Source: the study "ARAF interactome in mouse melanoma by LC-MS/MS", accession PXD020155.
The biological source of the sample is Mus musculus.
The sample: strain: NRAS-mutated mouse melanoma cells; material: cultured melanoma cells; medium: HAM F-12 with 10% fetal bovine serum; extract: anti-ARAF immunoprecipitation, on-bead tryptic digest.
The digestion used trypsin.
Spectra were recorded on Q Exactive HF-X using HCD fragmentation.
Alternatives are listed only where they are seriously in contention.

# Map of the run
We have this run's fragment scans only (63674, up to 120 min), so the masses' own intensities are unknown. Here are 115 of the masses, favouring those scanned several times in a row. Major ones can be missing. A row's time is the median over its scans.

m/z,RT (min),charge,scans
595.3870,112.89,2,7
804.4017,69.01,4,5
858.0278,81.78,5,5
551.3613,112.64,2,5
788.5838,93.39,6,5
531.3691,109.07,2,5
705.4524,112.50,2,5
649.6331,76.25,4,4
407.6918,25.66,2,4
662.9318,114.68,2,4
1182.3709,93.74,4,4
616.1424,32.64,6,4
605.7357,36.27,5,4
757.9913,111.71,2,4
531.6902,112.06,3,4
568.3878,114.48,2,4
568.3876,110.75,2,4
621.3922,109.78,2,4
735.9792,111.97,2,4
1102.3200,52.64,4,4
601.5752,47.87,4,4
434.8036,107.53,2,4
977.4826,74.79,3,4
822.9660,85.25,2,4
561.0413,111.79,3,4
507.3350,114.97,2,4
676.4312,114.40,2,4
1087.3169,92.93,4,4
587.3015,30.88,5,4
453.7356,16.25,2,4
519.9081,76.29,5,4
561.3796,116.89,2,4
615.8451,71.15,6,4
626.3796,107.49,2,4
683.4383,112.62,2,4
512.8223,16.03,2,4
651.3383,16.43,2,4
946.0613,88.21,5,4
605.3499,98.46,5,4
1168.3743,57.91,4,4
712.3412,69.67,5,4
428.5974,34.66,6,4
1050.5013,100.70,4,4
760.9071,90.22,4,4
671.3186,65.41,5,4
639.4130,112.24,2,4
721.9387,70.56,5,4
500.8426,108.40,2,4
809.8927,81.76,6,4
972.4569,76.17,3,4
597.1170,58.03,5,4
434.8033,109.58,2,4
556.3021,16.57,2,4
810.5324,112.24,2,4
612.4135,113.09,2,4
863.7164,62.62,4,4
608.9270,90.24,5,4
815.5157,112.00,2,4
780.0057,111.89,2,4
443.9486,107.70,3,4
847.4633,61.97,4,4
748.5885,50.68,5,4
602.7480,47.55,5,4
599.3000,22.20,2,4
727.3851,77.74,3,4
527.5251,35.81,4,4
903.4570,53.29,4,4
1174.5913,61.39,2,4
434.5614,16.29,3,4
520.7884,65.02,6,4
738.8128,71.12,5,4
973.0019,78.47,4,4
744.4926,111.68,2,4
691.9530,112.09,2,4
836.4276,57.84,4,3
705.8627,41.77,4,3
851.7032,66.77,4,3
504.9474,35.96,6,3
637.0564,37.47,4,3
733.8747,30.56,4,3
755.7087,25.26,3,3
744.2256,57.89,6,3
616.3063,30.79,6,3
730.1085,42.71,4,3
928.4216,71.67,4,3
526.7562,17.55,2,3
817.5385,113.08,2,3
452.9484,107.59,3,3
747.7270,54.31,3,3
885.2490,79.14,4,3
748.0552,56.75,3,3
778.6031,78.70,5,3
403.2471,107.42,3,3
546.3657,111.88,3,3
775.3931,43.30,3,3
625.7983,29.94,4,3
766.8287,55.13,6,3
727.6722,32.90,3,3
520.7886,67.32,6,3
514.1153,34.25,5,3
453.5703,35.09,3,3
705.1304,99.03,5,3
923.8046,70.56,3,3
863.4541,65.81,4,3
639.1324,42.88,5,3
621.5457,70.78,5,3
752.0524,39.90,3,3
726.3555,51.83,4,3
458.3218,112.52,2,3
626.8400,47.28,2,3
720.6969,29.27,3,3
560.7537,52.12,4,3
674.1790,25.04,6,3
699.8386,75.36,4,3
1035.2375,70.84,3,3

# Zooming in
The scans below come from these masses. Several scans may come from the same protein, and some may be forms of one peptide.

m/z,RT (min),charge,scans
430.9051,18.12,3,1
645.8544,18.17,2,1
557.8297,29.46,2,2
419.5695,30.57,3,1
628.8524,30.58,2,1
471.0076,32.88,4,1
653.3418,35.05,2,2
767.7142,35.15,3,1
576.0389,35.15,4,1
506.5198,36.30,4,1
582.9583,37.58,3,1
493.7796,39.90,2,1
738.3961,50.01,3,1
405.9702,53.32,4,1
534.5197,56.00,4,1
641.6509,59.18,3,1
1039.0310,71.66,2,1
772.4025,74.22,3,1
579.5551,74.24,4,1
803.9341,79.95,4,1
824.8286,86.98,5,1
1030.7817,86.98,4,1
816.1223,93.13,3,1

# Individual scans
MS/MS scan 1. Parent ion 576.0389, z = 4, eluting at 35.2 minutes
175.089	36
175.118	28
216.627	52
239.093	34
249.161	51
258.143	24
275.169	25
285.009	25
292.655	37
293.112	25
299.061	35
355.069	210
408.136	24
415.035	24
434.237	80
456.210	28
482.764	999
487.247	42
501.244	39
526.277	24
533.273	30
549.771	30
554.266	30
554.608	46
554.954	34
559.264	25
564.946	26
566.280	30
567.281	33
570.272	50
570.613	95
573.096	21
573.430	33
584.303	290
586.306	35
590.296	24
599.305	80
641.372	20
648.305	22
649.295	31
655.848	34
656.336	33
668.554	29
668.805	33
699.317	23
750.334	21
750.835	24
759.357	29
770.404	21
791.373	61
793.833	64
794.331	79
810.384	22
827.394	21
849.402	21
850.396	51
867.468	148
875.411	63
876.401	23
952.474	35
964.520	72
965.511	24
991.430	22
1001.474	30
Interpreted peaks: 275.169 = y(2) | 487.247 = y(4) | 584.303 = y(5) | 292.655 = y(5)++ | 991.430 = y(8) | 1001.474 = b(10) | 501.244 = b(10)++ | 549.771 = b(11)++ | 599.305 = b(12)++ | 655.848 = b(13)++ | 258.143 = y(2)-NH3 | 590.296 = b(12)-H2O++
Best hit: KTEKEAAGEGPVLYEDPPDQK
Estimated confidence: 90%

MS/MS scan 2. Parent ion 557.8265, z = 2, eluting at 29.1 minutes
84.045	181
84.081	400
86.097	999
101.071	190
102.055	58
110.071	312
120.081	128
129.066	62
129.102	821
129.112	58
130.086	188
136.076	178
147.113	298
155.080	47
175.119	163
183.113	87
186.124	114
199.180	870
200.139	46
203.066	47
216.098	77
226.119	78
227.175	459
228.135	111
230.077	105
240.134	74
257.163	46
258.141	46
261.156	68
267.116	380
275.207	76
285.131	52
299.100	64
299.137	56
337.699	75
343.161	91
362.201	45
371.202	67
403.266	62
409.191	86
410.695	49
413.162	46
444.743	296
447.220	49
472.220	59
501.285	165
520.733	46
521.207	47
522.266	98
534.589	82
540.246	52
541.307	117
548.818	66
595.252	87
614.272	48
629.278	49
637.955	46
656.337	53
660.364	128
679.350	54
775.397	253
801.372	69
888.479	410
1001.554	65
Interpreted peaks: 147.113 = y(1) | 275.207 = y(2) | 403.266 = y(3) | 660.364 = y(5) | 775.397 = y(6) | 888.479 = y(7) | 444.743 = y(7)++ | 1001.554 = y(8) | 501.285 = y(8)++ | 227.175 = b(2) | 129.102 = y(1)-H2O | 130.086 = y(1)-NH3 | 258.141 = y(4)-NH3++ | 199.180 = a(2) | 548.818 = prec-H2O++ | 84.045 = immonium E-H2O | 84.081 = immonium K-NH3 | 86.097 = immonium L/I | 101.071 = immonium Q | 102.055 = immonium E
Best hit: LLLDQEQKK
Estimated confidence: 99%

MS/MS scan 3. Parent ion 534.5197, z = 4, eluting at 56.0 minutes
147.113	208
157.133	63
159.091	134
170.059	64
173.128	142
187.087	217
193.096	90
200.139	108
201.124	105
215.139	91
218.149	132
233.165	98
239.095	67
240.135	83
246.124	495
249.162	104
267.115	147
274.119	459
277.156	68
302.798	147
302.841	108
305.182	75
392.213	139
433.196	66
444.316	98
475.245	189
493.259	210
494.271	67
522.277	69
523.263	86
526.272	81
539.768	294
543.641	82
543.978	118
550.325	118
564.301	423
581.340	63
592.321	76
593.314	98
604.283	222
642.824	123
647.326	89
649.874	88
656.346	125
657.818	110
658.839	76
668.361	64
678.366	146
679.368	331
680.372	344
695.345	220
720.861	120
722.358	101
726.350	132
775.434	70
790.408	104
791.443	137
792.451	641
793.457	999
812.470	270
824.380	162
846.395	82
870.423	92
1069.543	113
Interpreted peaks: 147.113 = y(1) | 218.149 = y(2) | 305.182 = y(3) | 392.213 = y(4) | 493.259 = y(5) | 564.301 = y(6) | 695.345 = y(7) | 824.380 = y(8) | 200.139 = b(2) | 1069.543 = b(10) | 656.346 = b(12)++ | 720.861 = b(13)++ | 201.124 = y(2)-NH3 | 475.245 = y(5)-H2O | 526.272 = b(10)-H2O++ | 647.326 = b(12)-H2O++ | 668.361 = internal-PKEELA
Best hit: KAPKEELASDLEEMATSSAK
Estimated confidence: 99%

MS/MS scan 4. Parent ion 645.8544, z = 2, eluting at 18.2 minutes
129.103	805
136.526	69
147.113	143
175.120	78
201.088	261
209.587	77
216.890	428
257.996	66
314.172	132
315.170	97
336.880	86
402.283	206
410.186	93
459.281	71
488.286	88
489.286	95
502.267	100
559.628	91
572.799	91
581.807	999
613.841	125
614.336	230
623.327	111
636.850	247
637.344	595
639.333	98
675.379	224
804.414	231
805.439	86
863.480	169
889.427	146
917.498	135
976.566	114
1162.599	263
Interpreted peaks: 147.113 = y(1) | 402.283 = y(3) | 675.379 = y(6) | 804.414 = y(7) | 917.498 = y(8) | 1162.599 = y(11) | 581.807 = y(11)++ | 889.427 = b(9) | 572.799 = b(11)++ | 129.103 = y(1)-H2O | 636.850 = prec-H2O++ | 637.344 = prec-NH3++
Best hit: KGSTLEGSEVRK
Estimated confidence: 99%

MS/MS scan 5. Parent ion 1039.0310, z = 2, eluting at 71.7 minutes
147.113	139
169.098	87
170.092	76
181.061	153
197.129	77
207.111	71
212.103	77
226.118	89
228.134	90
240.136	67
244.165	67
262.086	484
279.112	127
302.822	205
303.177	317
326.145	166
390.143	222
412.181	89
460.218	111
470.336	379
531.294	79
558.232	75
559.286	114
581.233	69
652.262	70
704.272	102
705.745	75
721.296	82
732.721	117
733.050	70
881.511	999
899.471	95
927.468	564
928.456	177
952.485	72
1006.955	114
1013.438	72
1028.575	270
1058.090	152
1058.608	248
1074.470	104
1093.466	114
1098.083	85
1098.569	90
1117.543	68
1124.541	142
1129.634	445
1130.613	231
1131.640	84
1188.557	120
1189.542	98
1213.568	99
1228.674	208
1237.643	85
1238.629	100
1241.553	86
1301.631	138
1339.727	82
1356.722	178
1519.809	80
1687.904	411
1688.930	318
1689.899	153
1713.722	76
Interpreted peaks: 147.113 = y(1) | 470.336 = y(4) | 881.511 = y(8) | 1028.575 = y(9) | 1129.634 = y(10) | 1228.674 = y(11) | 1519.809 = y(13) | 1687.904 = y(15) | 262.086 = b(2) | 390.143 = b(3) | 558.232 = b(5) | 721.296 = b(6) | 1339.727 = y(12)-NH3 | 899.471 = y(16)-H2O++ | 326.145 = b(3)-CH4SO | 704.272 = b(6)-NH3 | 412.181 = internal-PGQE | 460.218 = internal-QPAY | 559.286 = internal-PAYQV
Best hit: NM(ox)QPAYQVTFPGQEPILK
Estimated confidence: 90%

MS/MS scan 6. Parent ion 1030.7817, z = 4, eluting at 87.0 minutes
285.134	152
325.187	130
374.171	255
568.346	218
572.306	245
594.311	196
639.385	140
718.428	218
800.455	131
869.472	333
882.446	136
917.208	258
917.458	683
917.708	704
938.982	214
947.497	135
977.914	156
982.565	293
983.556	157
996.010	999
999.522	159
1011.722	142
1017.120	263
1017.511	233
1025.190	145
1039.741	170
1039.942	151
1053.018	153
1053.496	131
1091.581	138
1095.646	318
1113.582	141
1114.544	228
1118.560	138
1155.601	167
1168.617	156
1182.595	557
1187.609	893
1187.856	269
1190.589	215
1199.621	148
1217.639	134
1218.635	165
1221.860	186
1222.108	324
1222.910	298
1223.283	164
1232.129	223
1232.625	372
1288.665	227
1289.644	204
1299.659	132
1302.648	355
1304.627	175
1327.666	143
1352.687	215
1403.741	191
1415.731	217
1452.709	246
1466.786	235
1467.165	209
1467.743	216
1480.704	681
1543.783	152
Interpreted peaks: 1187.609 = y(10) | 594.311 = y(10)++ | 1302.648 = y(11) | 1415.731 = y(12) | 1543.783 = y(13) | 882.446 = b(15)++ | 938.982 = b(16)++ | 996.010 = b(17)++ | 1182.595 = b(20)++ | 1232.129 = b(21)++ | 1288.665 = b(22)++ | 1352.687 = b(23)++ | 869.472 = y(15)-H2O++ | 1113.582 = y(19)-NH3++ | 1091.581 = b(9)-NH3 | 325.187 = internal-LNP | 374.171 = internal-PFE | 1232.625 = b(21)++ M+1
Best hit: NQIERLTRPGSSYFNLNPFEVLQIDPEVTDEEIKK selected as M+1
Estimated confidence: 90%

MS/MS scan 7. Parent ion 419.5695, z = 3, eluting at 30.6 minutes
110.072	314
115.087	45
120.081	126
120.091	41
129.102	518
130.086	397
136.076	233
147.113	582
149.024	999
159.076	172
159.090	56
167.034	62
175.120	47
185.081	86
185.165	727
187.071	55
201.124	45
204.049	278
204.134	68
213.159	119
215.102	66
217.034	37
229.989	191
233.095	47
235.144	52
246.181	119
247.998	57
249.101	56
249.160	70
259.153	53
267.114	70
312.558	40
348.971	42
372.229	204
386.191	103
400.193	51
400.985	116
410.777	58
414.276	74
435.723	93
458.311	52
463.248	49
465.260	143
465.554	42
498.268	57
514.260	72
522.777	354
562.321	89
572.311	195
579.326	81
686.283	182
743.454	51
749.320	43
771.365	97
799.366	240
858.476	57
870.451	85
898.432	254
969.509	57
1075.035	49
Interpreted peaks: 147.113 = y(1) | 246.181 = y(2) | 743.454 = y(6) | 372.229 = y(6)++ | 858.476 = y(7) | 465.260 = y(8)++ | 522.777 = y(9)++ | 572.311 = y(10)++ | 213.159 = b(2) | 514.260 = b(5) | 898.432 = b(8) | 129.102 = y(1)-H2O | 130.086 = y(1)-NH3 | 185.165 = a(2)
Best hit: LVDADNRNLVK
Estimated confidence: 99%

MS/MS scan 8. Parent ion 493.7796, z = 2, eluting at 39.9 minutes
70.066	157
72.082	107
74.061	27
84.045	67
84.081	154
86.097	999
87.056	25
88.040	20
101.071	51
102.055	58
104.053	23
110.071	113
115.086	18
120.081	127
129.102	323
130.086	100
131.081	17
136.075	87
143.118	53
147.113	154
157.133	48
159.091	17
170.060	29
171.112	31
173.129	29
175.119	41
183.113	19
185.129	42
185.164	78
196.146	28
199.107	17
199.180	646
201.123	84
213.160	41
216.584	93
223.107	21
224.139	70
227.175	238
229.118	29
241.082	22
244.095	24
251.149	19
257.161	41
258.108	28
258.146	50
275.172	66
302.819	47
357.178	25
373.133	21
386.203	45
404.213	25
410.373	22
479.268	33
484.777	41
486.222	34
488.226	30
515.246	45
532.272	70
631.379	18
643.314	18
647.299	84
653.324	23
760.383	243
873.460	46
Against scan 2, the neutral mass is about 128.09 Da lighter. The peaks in common include that scan's b(2) and y(1). Shifted by that mass: scan 2's y(3) to 275.172 (y(2) here), y(5) to 532.272 (y(4) here), y(6) to 647.299 (y(5) here), y(7) to 760.383 (y(6) here), y(8) to 873.460 (y(7) here).
Interpreted peaks: 147.113 = y(1) | 275.172 = y(2) | 404.213 = y(3) | 532.272 = y(4) | 647.299 = y(5) | 760.383 = y(6) | 873.460 = y(7) | 227.175 = b(2) | 129.102 = y(1)-H2O | 130.086 = y(1)-NH3 | 257.161 = y(2)-H2O | 258.146 = y(2)-NH3 | 386.203 = y(3)-H2O | 515.246 = y(4)-NH3 | 199.180 = a(2) | 484.777 = prec-H2O++ | 201.123 = internal-LD-CO | 229.118 = internal-LD | 244.095 = internal-DQ | 258.108 = internal-QE | 357.178 = internal-LDQ | 373.133 = internal-DQE | 486.222 = internal-LDQE | 84.045 = immonium E-H2O | 84.081 = immonium K-NH3 | 86.097 = immonium L/I | 88.040 = immonium D | 101.071 = immonium Q | 102.055 = immonium E
Best hit: LLLDQEQK
Estimated confidence: 99%

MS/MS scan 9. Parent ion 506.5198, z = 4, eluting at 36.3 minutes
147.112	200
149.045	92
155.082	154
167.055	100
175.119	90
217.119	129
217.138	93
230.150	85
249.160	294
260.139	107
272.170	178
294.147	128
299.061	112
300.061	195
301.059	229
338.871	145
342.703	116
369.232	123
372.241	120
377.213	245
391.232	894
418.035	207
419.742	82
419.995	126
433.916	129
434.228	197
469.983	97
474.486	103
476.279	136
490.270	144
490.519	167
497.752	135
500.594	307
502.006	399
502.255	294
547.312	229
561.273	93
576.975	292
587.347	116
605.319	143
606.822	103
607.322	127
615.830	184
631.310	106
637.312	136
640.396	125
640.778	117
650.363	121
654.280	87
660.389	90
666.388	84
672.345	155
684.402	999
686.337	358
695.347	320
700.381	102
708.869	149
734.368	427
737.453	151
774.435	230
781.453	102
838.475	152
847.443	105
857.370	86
Interpreted peaks: 147.112 = y(1) | 640.396 = y(6) | 737.453 = y(7) | 369.232 = y(7)++ | 838.475 = b(7) | 419.742 = b(7)++ | 490.519 = prec-CH4SO++++ | 502.255 = prec-NH3++++
Best hit: KLKPQENGM(ox)EDPPVSLPK
Estimated confidence: 60%

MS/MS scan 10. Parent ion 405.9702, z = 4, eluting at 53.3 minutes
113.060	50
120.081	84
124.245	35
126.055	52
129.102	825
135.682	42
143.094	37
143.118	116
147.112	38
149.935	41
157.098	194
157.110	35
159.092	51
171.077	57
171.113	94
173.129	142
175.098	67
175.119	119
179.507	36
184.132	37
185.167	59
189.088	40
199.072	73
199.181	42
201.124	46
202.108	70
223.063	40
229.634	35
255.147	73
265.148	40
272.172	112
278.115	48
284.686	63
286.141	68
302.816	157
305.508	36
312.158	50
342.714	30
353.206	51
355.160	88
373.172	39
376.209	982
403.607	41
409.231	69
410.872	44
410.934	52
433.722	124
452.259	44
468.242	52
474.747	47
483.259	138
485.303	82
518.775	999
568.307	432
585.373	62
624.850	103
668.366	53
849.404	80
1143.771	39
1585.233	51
Interpreted peaks: 175.119 = y(1) | 272.172 = y(2) | 409.231 = y(3) | 376.209 = y(5)++ | 433.722 = y(6)++ | 483.259 = y(7)++ | 518.775 = y(8)++ | 568.307 = y(9)++ | 624.850 = y(10)++ | 668.366 = y(11)++ | 157.098 = b(2) | 286.141 = b(3) | 373.172 = b(4) | 157.110 = y(1)-H2O | 255.147 = y(2)-NH3 | 849.404 = y(6)-NH3 | 474.747 = y(7)-NH3++ | 355.160 = b(4)-H2O | 468.242 = b(5)-H2O | 129.102 = a(2) | 143.118 = internal-VA-CO | 171.113 = internal-VA | 173.129 = internal-SI-CO | 201.124 = internal-SI | 159.092 = immonium W
Best hit: GVESIVAVDWRHPR
Estimated confidence: 99%

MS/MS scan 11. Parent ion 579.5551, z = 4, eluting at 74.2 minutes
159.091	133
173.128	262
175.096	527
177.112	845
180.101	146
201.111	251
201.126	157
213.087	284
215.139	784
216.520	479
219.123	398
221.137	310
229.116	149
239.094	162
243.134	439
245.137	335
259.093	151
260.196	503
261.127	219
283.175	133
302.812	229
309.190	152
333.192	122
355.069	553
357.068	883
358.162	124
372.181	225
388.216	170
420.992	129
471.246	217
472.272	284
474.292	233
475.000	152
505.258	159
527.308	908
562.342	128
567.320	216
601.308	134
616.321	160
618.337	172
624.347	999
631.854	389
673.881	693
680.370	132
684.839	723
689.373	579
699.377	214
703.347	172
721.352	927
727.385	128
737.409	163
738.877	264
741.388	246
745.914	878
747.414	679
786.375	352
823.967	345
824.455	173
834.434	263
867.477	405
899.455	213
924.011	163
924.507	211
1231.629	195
Interpreted peaks: 505.258 = y(4) | 618.337 = y(5) | 721.352 = y(6) | 834.434 = y(7) | 699.377 = b(6) | 684.839 = b(12)++ | 741.388 = b(13)++ | 180.101 = y(3)-H2O++ | 159.091 = immonium W
Best hit: KGLDWVKEEAPDILCLQETK
Estimated confidence: 90%

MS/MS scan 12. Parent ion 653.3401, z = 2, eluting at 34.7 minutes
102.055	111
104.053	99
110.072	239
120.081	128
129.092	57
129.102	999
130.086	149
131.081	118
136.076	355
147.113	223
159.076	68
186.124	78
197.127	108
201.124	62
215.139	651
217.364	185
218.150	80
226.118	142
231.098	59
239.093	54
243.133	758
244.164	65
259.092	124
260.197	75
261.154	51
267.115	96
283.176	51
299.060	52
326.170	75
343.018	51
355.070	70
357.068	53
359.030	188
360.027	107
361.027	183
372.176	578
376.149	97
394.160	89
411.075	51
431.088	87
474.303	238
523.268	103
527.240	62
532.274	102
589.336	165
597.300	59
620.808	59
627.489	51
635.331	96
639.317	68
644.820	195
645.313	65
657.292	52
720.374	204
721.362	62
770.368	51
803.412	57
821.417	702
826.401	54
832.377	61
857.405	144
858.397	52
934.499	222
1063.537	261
Interpreted peaks: 147.113 = y(1) | 218.150 = y(2) | 474.303 = y(5) | 589.336 = y(6) | 720.374 = y(7) | 821.417 = y(8) | 934.499 = y(9) | 1063.537 = y(10) | 532.274 = y(10)++ | 243.133 = b(2) | 372.176 = b(3) | 832.377 = b(7) | 129.102 = y(1)-H2O | 130.086 = y(1)-NH3 | 201.124 = y(2)-NH3 | 803.412 = y(8)-H2O | 523.268 = y(10)-H2O++ | 215.139 = a(2) | 644.820 = prec-NH3++ | 231.098 = internal-EE-CO | 259.092 = internal-EE | 102.055 = immonium E | 104.053 = immonium M
Best hit: LEEITMDGAKAK
Estimated confidence: 99%

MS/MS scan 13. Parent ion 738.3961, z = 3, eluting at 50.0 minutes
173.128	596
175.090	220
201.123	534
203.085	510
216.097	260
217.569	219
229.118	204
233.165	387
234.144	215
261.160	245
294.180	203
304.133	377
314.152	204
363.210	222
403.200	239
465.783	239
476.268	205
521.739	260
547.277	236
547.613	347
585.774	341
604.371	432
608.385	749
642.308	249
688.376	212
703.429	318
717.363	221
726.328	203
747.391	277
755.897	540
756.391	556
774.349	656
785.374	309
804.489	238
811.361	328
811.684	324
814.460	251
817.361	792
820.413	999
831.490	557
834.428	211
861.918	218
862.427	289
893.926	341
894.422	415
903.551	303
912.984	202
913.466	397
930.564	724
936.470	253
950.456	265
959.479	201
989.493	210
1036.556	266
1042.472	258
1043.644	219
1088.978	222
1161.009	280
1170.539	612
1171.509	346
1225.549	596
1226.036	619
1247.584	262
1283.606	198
Interpreted peaks: 234.144 = y(2) | 476.268 = y(4) | 604.371 = y(5) | 703.429 = y(6) | 831.490 = y(7) | 930.564 = y(8) | 465.783 = y(8)++ | 1043.644 = y(9) | 912.984 = y(15)++ | 261.160 = b(2) | 785.374 = b(6) | 1042.472 = b(8) | 521.739 = b(8)++ | 1170.539 = b(9) | 585.774 = b(9)++ | 1283.606 = b(10) | 642.308 = b(10)++ | 814.460 = y(7)-NH3 | 233.165 = a(2)
Best hit: FLQHMQQEQIVQVKELSK
Estimated confidence: 99%

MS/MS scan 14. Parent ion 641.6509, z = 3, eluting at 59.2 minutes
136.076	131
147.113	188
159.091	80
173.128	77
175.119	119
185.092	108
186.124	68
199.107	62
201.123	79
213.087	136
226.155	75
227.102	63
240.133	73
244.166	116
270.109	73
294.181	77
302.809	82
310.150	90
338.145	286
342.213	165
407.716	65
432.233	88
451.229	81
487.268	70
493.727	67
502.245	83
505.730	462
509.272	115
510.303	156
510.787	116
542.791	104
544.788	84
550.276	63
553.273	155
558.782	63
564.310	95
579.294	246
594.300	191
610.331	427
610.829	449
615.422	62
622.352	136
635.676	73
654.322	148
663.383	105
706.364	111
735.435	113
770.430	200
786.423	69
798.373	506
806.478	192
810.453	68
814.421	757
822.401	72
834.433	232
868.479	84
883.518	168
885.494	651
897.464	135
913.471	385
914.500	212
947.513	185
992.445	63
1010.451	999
Interpreted peaks: 175.119 = y(1) | 553.273 = y(5) | 654.322 = y(6) | 798.373 = y(8) | 1010.451 = y(10) | 505.730 = y(10)++ | 610.331 = b(5) | 814.421 = b(7) | 407.716 = b(7)++ | 992.445 = y(10)-H2O | 240.133 = b(4)-NH3++ | 822.401 = b(16)-H2O++ | 786.423 = a(7) | 270.109 = internal-PDG
Best hit: REPLNFGVPDGSTGFSSR
Estimated confidence: 90%

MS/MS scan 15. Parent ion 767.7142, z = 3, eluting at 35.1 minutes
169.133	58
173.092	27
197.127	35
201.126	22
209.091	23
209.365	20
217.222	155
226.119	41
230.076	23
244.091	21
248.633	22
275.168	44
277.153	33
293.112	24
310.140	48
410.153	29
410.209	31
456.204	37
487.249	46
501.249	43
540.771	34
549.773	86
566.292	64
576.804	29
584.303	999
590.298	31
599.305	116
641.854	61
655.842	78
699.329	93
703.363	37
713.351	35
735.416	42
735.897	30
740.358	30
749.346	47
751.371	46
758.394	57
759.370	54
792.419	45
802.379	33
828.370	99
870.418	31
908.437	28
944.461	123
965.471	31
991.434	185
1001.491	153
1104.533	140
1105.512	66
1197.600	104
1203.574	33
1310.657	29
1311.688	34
Same neutral mass as scan 1, in a different charge state and at about the same time. Recurring here: scan 1's b(10)++, b(11)++, b(12)++, b(13)++, y(2), y(4), y(5) and y(8).
Interpreted peaks: 275.168 = y(2) | 487.249 = y(4) | 584.303 = y(5) | 699.329 = y(6) | 828.370 = y(7) | 991.434 = y(8) | 1104.533 = y(9) | 1203.574 = y(10) | 758.394 = b(7) | 944.461 = b(9) | 1001.491 = b(10) | 501.249 = b(10)++ | 549.773 = b(11)++ | 1197.600 = b(12) | 599.305 = b(12)++ | 655.842 = b(13)++ | 566.292 = y(5)-H2O | 540.771 = b(11)-H2O++ | 590.298 = b(12)-H2O++ | 169.133 = internal-PV-CO | 197.127 = internal-PV | 244.091 = internal-DQ | 277.153 = internal-LY | 293.112 = internal-YE | 310.140 = internal-DPP
Best hit: KTEKEAAGEGPVLYEDPPDQK
Estimated confidence: 99%

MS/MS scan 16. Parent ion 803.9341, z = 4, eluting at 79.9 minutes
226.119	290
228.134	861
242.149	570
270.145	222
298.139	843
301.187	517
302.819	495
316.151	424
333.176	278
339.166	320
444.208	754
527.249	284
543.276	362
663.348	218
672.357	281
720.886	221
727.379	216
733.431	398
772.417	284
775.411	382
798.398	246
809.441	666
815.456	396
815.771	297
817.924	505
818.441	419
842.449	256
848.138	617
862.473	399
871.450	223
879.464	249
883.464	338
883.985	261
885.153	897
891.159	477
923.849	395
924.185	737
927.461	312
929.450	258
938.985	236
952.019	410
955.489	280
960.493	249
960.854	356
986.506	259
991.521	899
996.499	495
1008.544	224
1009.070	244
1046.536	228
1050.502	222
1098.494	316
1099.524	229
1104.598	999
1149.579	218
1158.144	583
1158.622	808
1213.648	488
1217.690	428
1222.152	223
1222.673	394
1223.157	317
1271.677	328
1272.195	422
Interpreted peaks: 301.187 = y(3) | 733.431 = y(6) | 862.473 = y(7) | 991.521 = y(8) | 1104.598 = y(9) | 1217.690 = y(10) | 952.019 = y(16)++ | 1158.144 = y(20)++ | 772.417 = y(20)+++ | 1222.152 = y(21)++ | 1271.677 = y(22)++ | 848.138 = y(22)+++ | 923.849 = y(24)+++ | 316.151 = b(3) | 444.208 = b(4) | 543.276 = b(5) | 955.489 = b(9) | 1213.648 = y(21)-NH3++ | 298.139 = b(3)-H2O | 1046.536 = b(19)-NH3++ | 924.185 = y(24)+++ M+1
Best hit: DSLQVQVQGNQIHHLGQLLLEEYRLPGK
Estimated confidence: 99%

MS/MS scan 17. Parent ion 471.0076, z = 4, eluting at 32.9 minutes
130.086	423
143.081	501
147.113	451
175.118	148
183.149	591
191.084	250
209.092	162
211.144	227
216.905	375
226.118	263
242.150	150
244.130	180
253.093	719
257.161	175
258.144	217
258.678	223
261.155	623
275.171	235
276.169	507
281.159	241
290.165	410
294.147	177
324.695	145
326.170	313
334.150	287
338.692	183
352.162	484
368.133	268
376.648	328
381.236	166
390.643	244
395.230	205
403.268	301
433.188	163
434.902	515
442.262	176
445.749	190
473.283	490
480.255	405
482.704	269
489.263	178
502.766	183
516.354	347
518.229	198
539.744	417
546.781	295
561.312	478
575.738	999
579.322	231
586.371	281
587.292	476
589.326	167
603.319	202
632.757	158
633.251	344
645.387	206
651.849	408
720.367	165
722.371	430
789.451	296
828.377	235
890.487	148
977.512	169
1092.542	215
Interpreted peaks: 147.113 = y(1) | 275.171 = y(2) | 403.268 = y(3) | 516.354 = y(4) | 258.678 = y(4)++ | 645.387 = y(5) | 890.487 = y(8) | 445.749 = y(8)++ | 977.512 = y(9) | 489.263 = y(9)++ | 1092.542 = y(10) | 603.319 = y(11)++ | 651.849 = y(12)++ | 434.902 = y(12)+++ | 253.093 = b(2) | 352.162 = b(3) | 480.255 = b(4) | 579.322 = b(5) | 290.165 = b(5)++ | 338.692 = b(6)++ | 789.451 = b(7) | 395.230 = b(7)++ | 546.781 = b(10)++ | 130.086 = y(1)-NH3 | 257.161 = y(2)-H2O | 258.144 = y(2)-NH3 | 334.150 = b(3)-H2O | 561.312 = b(5)-H2O | 281.159 = b(5)-H2O++ | 183.149 = internal-PL-CO | 211.144 = internal-PL | 326.170 = internal-PLD | 442.262 = internal-DVKV
Best hit: HDVKVPLDSTGSELKQK
Estimated confidence: 99%

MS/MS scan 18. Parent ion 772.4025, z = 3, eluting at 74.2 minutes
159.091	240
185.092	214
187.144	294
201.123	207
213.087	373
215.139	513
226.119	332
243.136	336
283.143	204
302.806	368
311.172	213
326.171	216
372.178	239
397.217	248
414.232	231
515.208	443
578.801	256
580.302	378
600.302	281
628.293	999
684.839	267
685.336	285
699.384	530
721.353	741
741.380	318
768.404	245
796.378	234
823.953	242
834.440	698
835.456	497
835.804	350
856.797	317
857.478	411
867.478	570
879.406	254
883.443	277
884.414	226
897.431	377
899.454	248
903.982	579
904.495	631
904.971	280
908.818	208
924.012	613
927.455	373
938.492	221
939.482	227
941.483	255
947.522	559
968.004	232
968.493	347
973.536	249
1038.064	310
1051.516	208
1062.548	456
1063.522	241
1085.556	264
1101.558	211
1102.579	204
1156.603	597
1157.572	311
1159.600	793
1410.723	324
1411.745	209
The same neutral mass as scan 11, in a different charge state and at about the same time. The peaks in common include scan 11's b(6), b(12)++, b(13)++, y(6) and y(7).
Interpreted peaks: 721.353 = y(6) | 834.440 = y(7) | 947.522 = y(8) | 1062.548 = y(9) | 1159.600 = y(10) | 580.302 = y(10)++ | 414.232 = b(4) | 699.384 = b(6) | 1085.556 = b(9) | 1156.603 = b(10) | 578.801 = b(10)++ | 684.839 = b(12)++ | 741.380 = b(13)++ | 938.492 = b(8)-H2O | 939.482 = b(8)-NH3 | 326.171 = internal-PDI | 159.091 = immonium W | 685.336 = b(12)++ M+1
Best hit: KGLDWVKEEAPDILCLQETK
Estimated confidence: 90%

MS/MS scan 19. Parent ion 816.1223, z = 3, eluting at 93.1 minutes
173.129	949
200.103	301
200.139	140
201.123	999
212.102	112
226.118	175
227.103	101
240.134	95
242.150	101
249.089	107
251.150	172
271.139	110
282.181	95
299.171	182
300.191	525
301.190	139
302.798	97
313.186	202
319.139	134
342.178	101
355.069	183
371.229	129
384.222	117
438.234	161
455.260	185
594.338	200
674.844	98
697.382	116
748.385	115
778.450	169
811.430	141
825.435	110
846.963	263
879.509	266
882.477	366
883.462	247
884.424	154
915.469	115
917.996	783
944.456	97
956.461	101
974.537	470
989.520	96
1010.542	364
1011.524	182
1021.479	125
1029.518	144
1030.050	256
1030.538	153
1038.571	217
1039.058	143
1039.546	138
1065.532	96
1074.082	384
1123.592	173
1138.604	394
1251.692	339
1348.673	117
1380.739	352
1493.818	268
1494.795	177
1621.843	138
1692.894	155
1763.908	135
Interpreted peaks: 438.234 = y(3) | 594.338 = y(4) | 778.450 = y(6) | 879.509 = y(7) | 1010.542 = y(8) | 1138.604 = y(9) | 1251.692 = y(10) | 1380.739 = y(11) | 1493.818 = y(12) | 811.430 = y(13)++ | 1692.894 = y(14) | 846.963 = y(14)++ | 882.477 = y(15)++ | 917.996 = y(16)++ | 974.537 = y(17)++ | 1038.571 = y(18)++ | 1074.082 = y(19)++ | 201.123 = b(2) | 300.191 = b(3) | 371.229 = b(4) | 1030.050 = y(18)-NH3++ | 282.181 = b(3)-H2O | 173.129 = a(2) | 200.103 = internal-AQ | 242.150 = internal-QL | 271.139 = internal-AAQ | 299.171 = internal-VAQ | 313.186 = internal-AQL | 342.178 = internal-AAAQ | 384.222 = internal-AQLA
Best hit: SLVAQLAAAQLELQMTALRYQK
Estimated confidence: 99%

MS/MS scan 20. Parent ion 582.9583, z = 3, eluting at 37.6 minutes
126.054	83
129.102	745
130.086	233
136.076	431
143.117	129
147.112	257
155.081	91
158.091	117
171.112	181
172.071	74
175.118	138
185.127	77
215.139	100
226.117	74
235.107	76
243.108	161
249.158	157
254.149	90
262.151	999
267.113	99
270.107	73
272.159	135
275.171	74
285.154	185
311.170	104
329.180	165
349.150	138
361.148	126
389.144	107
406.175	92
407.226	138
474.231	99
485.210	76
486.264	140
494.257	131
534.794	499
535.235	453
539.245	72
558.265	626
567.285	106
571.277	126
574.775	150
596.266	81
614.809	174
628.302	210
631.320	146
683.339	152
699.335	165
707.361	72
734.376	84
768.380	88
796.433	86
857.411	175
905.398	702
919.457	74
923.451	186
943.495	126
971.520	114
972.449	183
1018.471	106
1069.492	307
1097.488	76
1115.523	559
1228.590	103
Interpreted peaks: 147.112 = y(1) | 407.226 = y(3) | 494.257 = y(4) | 631.320 = y(5) | 768.380 = y(6) | 1018.471 = y(8) | 1115.523 = y(9) | 558.265 = y(9)++ | 1228.590 = y(10) | 614.809 = y(10)++ | 171.112 = b(2) | 285.154 = b(3) | 129.102 = y(1)-H2O | 130.086 = y(1)-NH3 | 143.117 = a(2) | 243.108 = internal-GNA | 349.150 = internal-NAY | 485.210 = internal-PSYH | 136.076 = immonium Y
Best hit: LGNAYLPSYHHSPYK
Estimated confidence: 99%

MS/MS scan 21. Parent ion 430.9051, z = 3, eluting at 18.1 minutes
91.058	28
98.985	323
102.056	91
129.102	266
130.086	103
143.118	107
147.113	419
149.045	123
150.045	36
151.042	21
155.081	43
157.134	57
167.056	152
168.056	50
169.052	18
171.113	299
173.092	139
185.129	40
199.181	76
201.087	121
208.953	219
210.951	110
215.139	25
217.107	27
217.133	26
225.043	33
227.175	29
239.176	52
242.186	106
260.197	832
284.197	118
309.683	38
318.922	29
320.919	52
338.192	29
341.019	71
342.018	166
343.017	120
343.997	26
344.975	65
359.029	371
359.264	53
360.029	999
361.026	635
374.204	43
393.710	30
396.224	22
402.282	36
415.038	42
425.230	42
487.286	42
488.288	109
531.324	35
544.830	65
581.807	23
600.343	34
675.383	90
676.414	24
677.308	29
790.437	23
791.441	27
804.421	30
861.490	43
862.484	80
Same neutral mass as scan 4, at another charge and at about the same time. Shared peaks include that scan's y(1), y(3), y(6), y(7) and y(11)++.
Interpreted peaks: 147.113 = y(1) | 402.282 = y(3) | 531.324 = y(4) | 309.683 = y(5)++ | 675.383 = y(6) | 338.192 = y(6)++ | 804.421 = y(7) | 581.807 = y(11)++ | 374.204 = b(4) | 487.286 = b(5) | 129.102 = y(1)-H2O | 130.086 = y(1)-NH3 | 600.343 = y(5)-H2O | 393.710 = y(7)-H2O++ | 425.230 = prec-NH3+++ | 102.056 = immonium E
Best hit: KGSTLEGSEVRK
Estimated confidence: 90%

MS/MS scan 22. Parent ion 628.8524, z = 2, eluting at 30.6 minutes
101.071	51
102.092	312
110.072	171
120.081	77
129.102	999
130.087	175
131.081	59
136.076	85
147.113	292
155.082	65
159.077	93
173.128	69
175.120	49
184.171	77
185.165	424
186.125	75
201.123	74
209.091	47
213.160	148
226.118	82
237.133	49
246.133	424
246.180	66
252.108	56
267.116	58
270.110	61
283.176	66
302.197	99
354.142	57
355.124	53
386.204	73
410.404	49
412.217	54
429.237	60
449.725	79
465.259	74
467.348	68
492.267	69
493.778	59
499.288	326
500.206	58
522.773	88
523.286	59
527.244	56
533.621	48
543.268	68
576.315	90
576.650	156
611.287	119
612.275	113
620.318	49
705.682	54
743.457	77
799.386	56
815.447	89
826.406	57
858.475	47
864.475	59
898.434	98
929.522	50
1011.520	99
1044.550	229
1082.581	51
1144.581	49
Same neutral mass as scan 7, at another charge and at about the same time. Shared peaks include scan 7's b(2), b(8), y(1), y(2), y(6), y(7), y(8)++ and y(9)++.
Interpreted peaks: 147.113 = y(1) | 246.180 = y(2) | 743.457 = y(6) | 858.475 = y(7) | 929.522 = y(8) | 465.259 = y(8)++ | 1044.550 = y(9) | 522.773 = y(9)++ | 213.160 = b(2) | 898.434 = b(8) | 449.725 = b(8)++ | 1011.520 = b(9) | 129.102 = y(1)-H2O | 130.087 = y(1)-NH3 | 185.165 = a(2)
Best hit: LVDADNRNLVK
Estimated confidence: 99%

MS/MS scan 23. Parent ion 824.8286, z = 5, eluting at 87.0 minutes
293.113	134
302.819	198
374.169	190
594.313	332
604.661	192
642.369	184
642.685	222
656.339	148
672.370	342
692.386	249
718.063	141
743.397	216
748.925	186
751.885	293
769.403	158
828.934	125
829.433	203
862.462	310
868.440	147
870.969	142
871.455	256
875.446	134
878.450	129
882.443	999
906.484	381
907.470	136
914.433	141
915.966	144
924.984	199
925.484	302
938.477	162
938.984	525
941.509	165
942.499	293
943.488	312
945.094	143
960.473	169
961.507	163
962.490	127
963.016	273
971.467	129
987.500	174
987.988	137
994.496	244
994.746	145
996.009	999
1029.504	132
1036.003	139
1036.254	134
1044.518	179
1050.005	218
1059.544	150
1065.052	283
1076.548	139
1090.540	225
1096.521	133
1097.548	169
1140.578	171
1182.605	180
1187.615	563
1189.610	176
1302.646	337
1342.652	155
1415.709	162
Interpreted peaks: 862.462 = y(7) | 961.507 = y(8) | 1187.615 = y(10) | 594.313 = y(10)++ | 1302.646 = y(11) | 1415.709 = y(12) | 828.934 = y(14)++ | 1065.052 = y(18)++ | 751.885 = b(13)++ | 882.443 = b(15)++ | 938.984 = b(16)++ | 996.009 = b(17)++ | 1044.518 = b(18)++ | 1182.605 = b(20)++ | 743.397 = y(6)-H2O | 987.500 = b(17)-NH3++ | 1036.003 = b(18)-NH3++ | 374.169 = internal-PFE | 829.433 = y(14)++ M+1
Best hit: NQIERLTRPGSSYFNLNPFEVLQIDPEVTDEEIKK selected as M+1
Estimated confidence: 90%

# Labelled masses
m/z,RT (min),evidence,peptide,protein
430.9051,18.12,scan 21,KGSTLEGSEVRK,Eif2d
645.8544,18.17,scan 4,KGSTLEGSEVRK,Eif2d
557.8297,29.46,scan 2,LLLDQEQKK,Dnajc8
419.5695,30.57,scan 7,LVDADNRNLVK,Eif2d
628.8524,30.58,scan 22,LVDADNRNLVK,Eif2d
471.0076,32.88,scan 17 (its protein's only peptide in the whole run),HDVKVPLDSTGSELKQK,Ubfd1 (rests on one peptide)
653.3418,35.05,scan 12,LEEITMDGAKAK,Nop56
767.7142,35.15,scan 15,KTEKEAAGEGPVLYEDPPDQK,Apex1
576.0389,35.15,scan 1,KTEKEAAGEGPVLYEDPPDQK,Apex1
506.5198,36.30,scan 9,KLKPQENGM(ox)EDPPVSLPK (uncertain),"Nop56, if the peptide is right"
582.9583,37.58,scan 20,LGNAYLPSYHHSPYK,Pdzrn3
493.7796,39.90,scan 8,LLLDQEQK,Dnajc8
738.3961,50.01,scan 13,FLQHMQQEQIVQVKELSK,Eif2d
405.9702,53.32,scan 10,GVESIVAVDWRHPR,Eif2d
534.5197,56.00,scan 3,KAPKEELASDLEEMATSSAK,Nop56
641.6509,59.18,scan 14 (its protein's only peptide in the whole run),REPLNFGVPDGSTGFSSR,Ebag9 (rests on one peptide)
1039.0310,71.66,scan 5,NM(ox)QPAYQVTFPGQEPILK,Eif2d
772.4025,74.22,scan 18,KGLDWVKEEAPDILCLQETK,Apex1
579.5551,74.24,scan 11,KGLDWVKEEAPDILCLQETK,Apex1
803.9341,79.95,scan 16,DSLQVQVQGNQIHHLGQLLLEEYRLPGK,Eif2d
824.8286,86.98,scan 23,NQIERLTRPGSSYFNLNPFEVLQIDPEVTDEEIKK selected as M+1,Dnajc8
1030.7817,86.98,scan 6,NQIERLTRPGSSYFNLNPFEVLQIDPEVTDEEIKK selected as M+1,Dnajc8
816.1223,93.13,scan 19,SLVAQLAAAQLELQMTALRYQK,Pdzrn3

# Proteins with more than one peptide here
- Scans 1, 11, 15 and 18: 2 peptides of DNA repair nuclease/redox regulator APEX1 (Apex1, P28352). These scans cover residues 31-51 and 78-97 of its 317 residues.
- Scans 2, 6, 8 and 23: 3 peptides of DnaJ homolog subfamily C member 8 (Dnajc8, Q6NZB0). These scans cover residues 41-75 and 109-117 of its 253 residues.
- Scans 3 and 12: 2 peptides of Nucleolar protein 56 (Nop56, Q9D6Z1). These scans cover residues 231-242 and 505-524 of its 580 residues. Scan 9 may belong here too.
- Scans 4, 5, 7, 10, 13, 16, 21 and 22: 6 peptides of Eukaryotic translation initiation factor 2D (Eif2d, Q61211). These scans cover residues 307-338, 389-400, 411-421, 454-471 and 529-556 of its 570 residues.
- Scans 19 and 20: 2 peptides of E3 ubiquitin-protein ligase PDZRN3 (Pdzrn3, Q69ZS0). These scans cover residues 197-218 and 852-866 of its 1063 residues.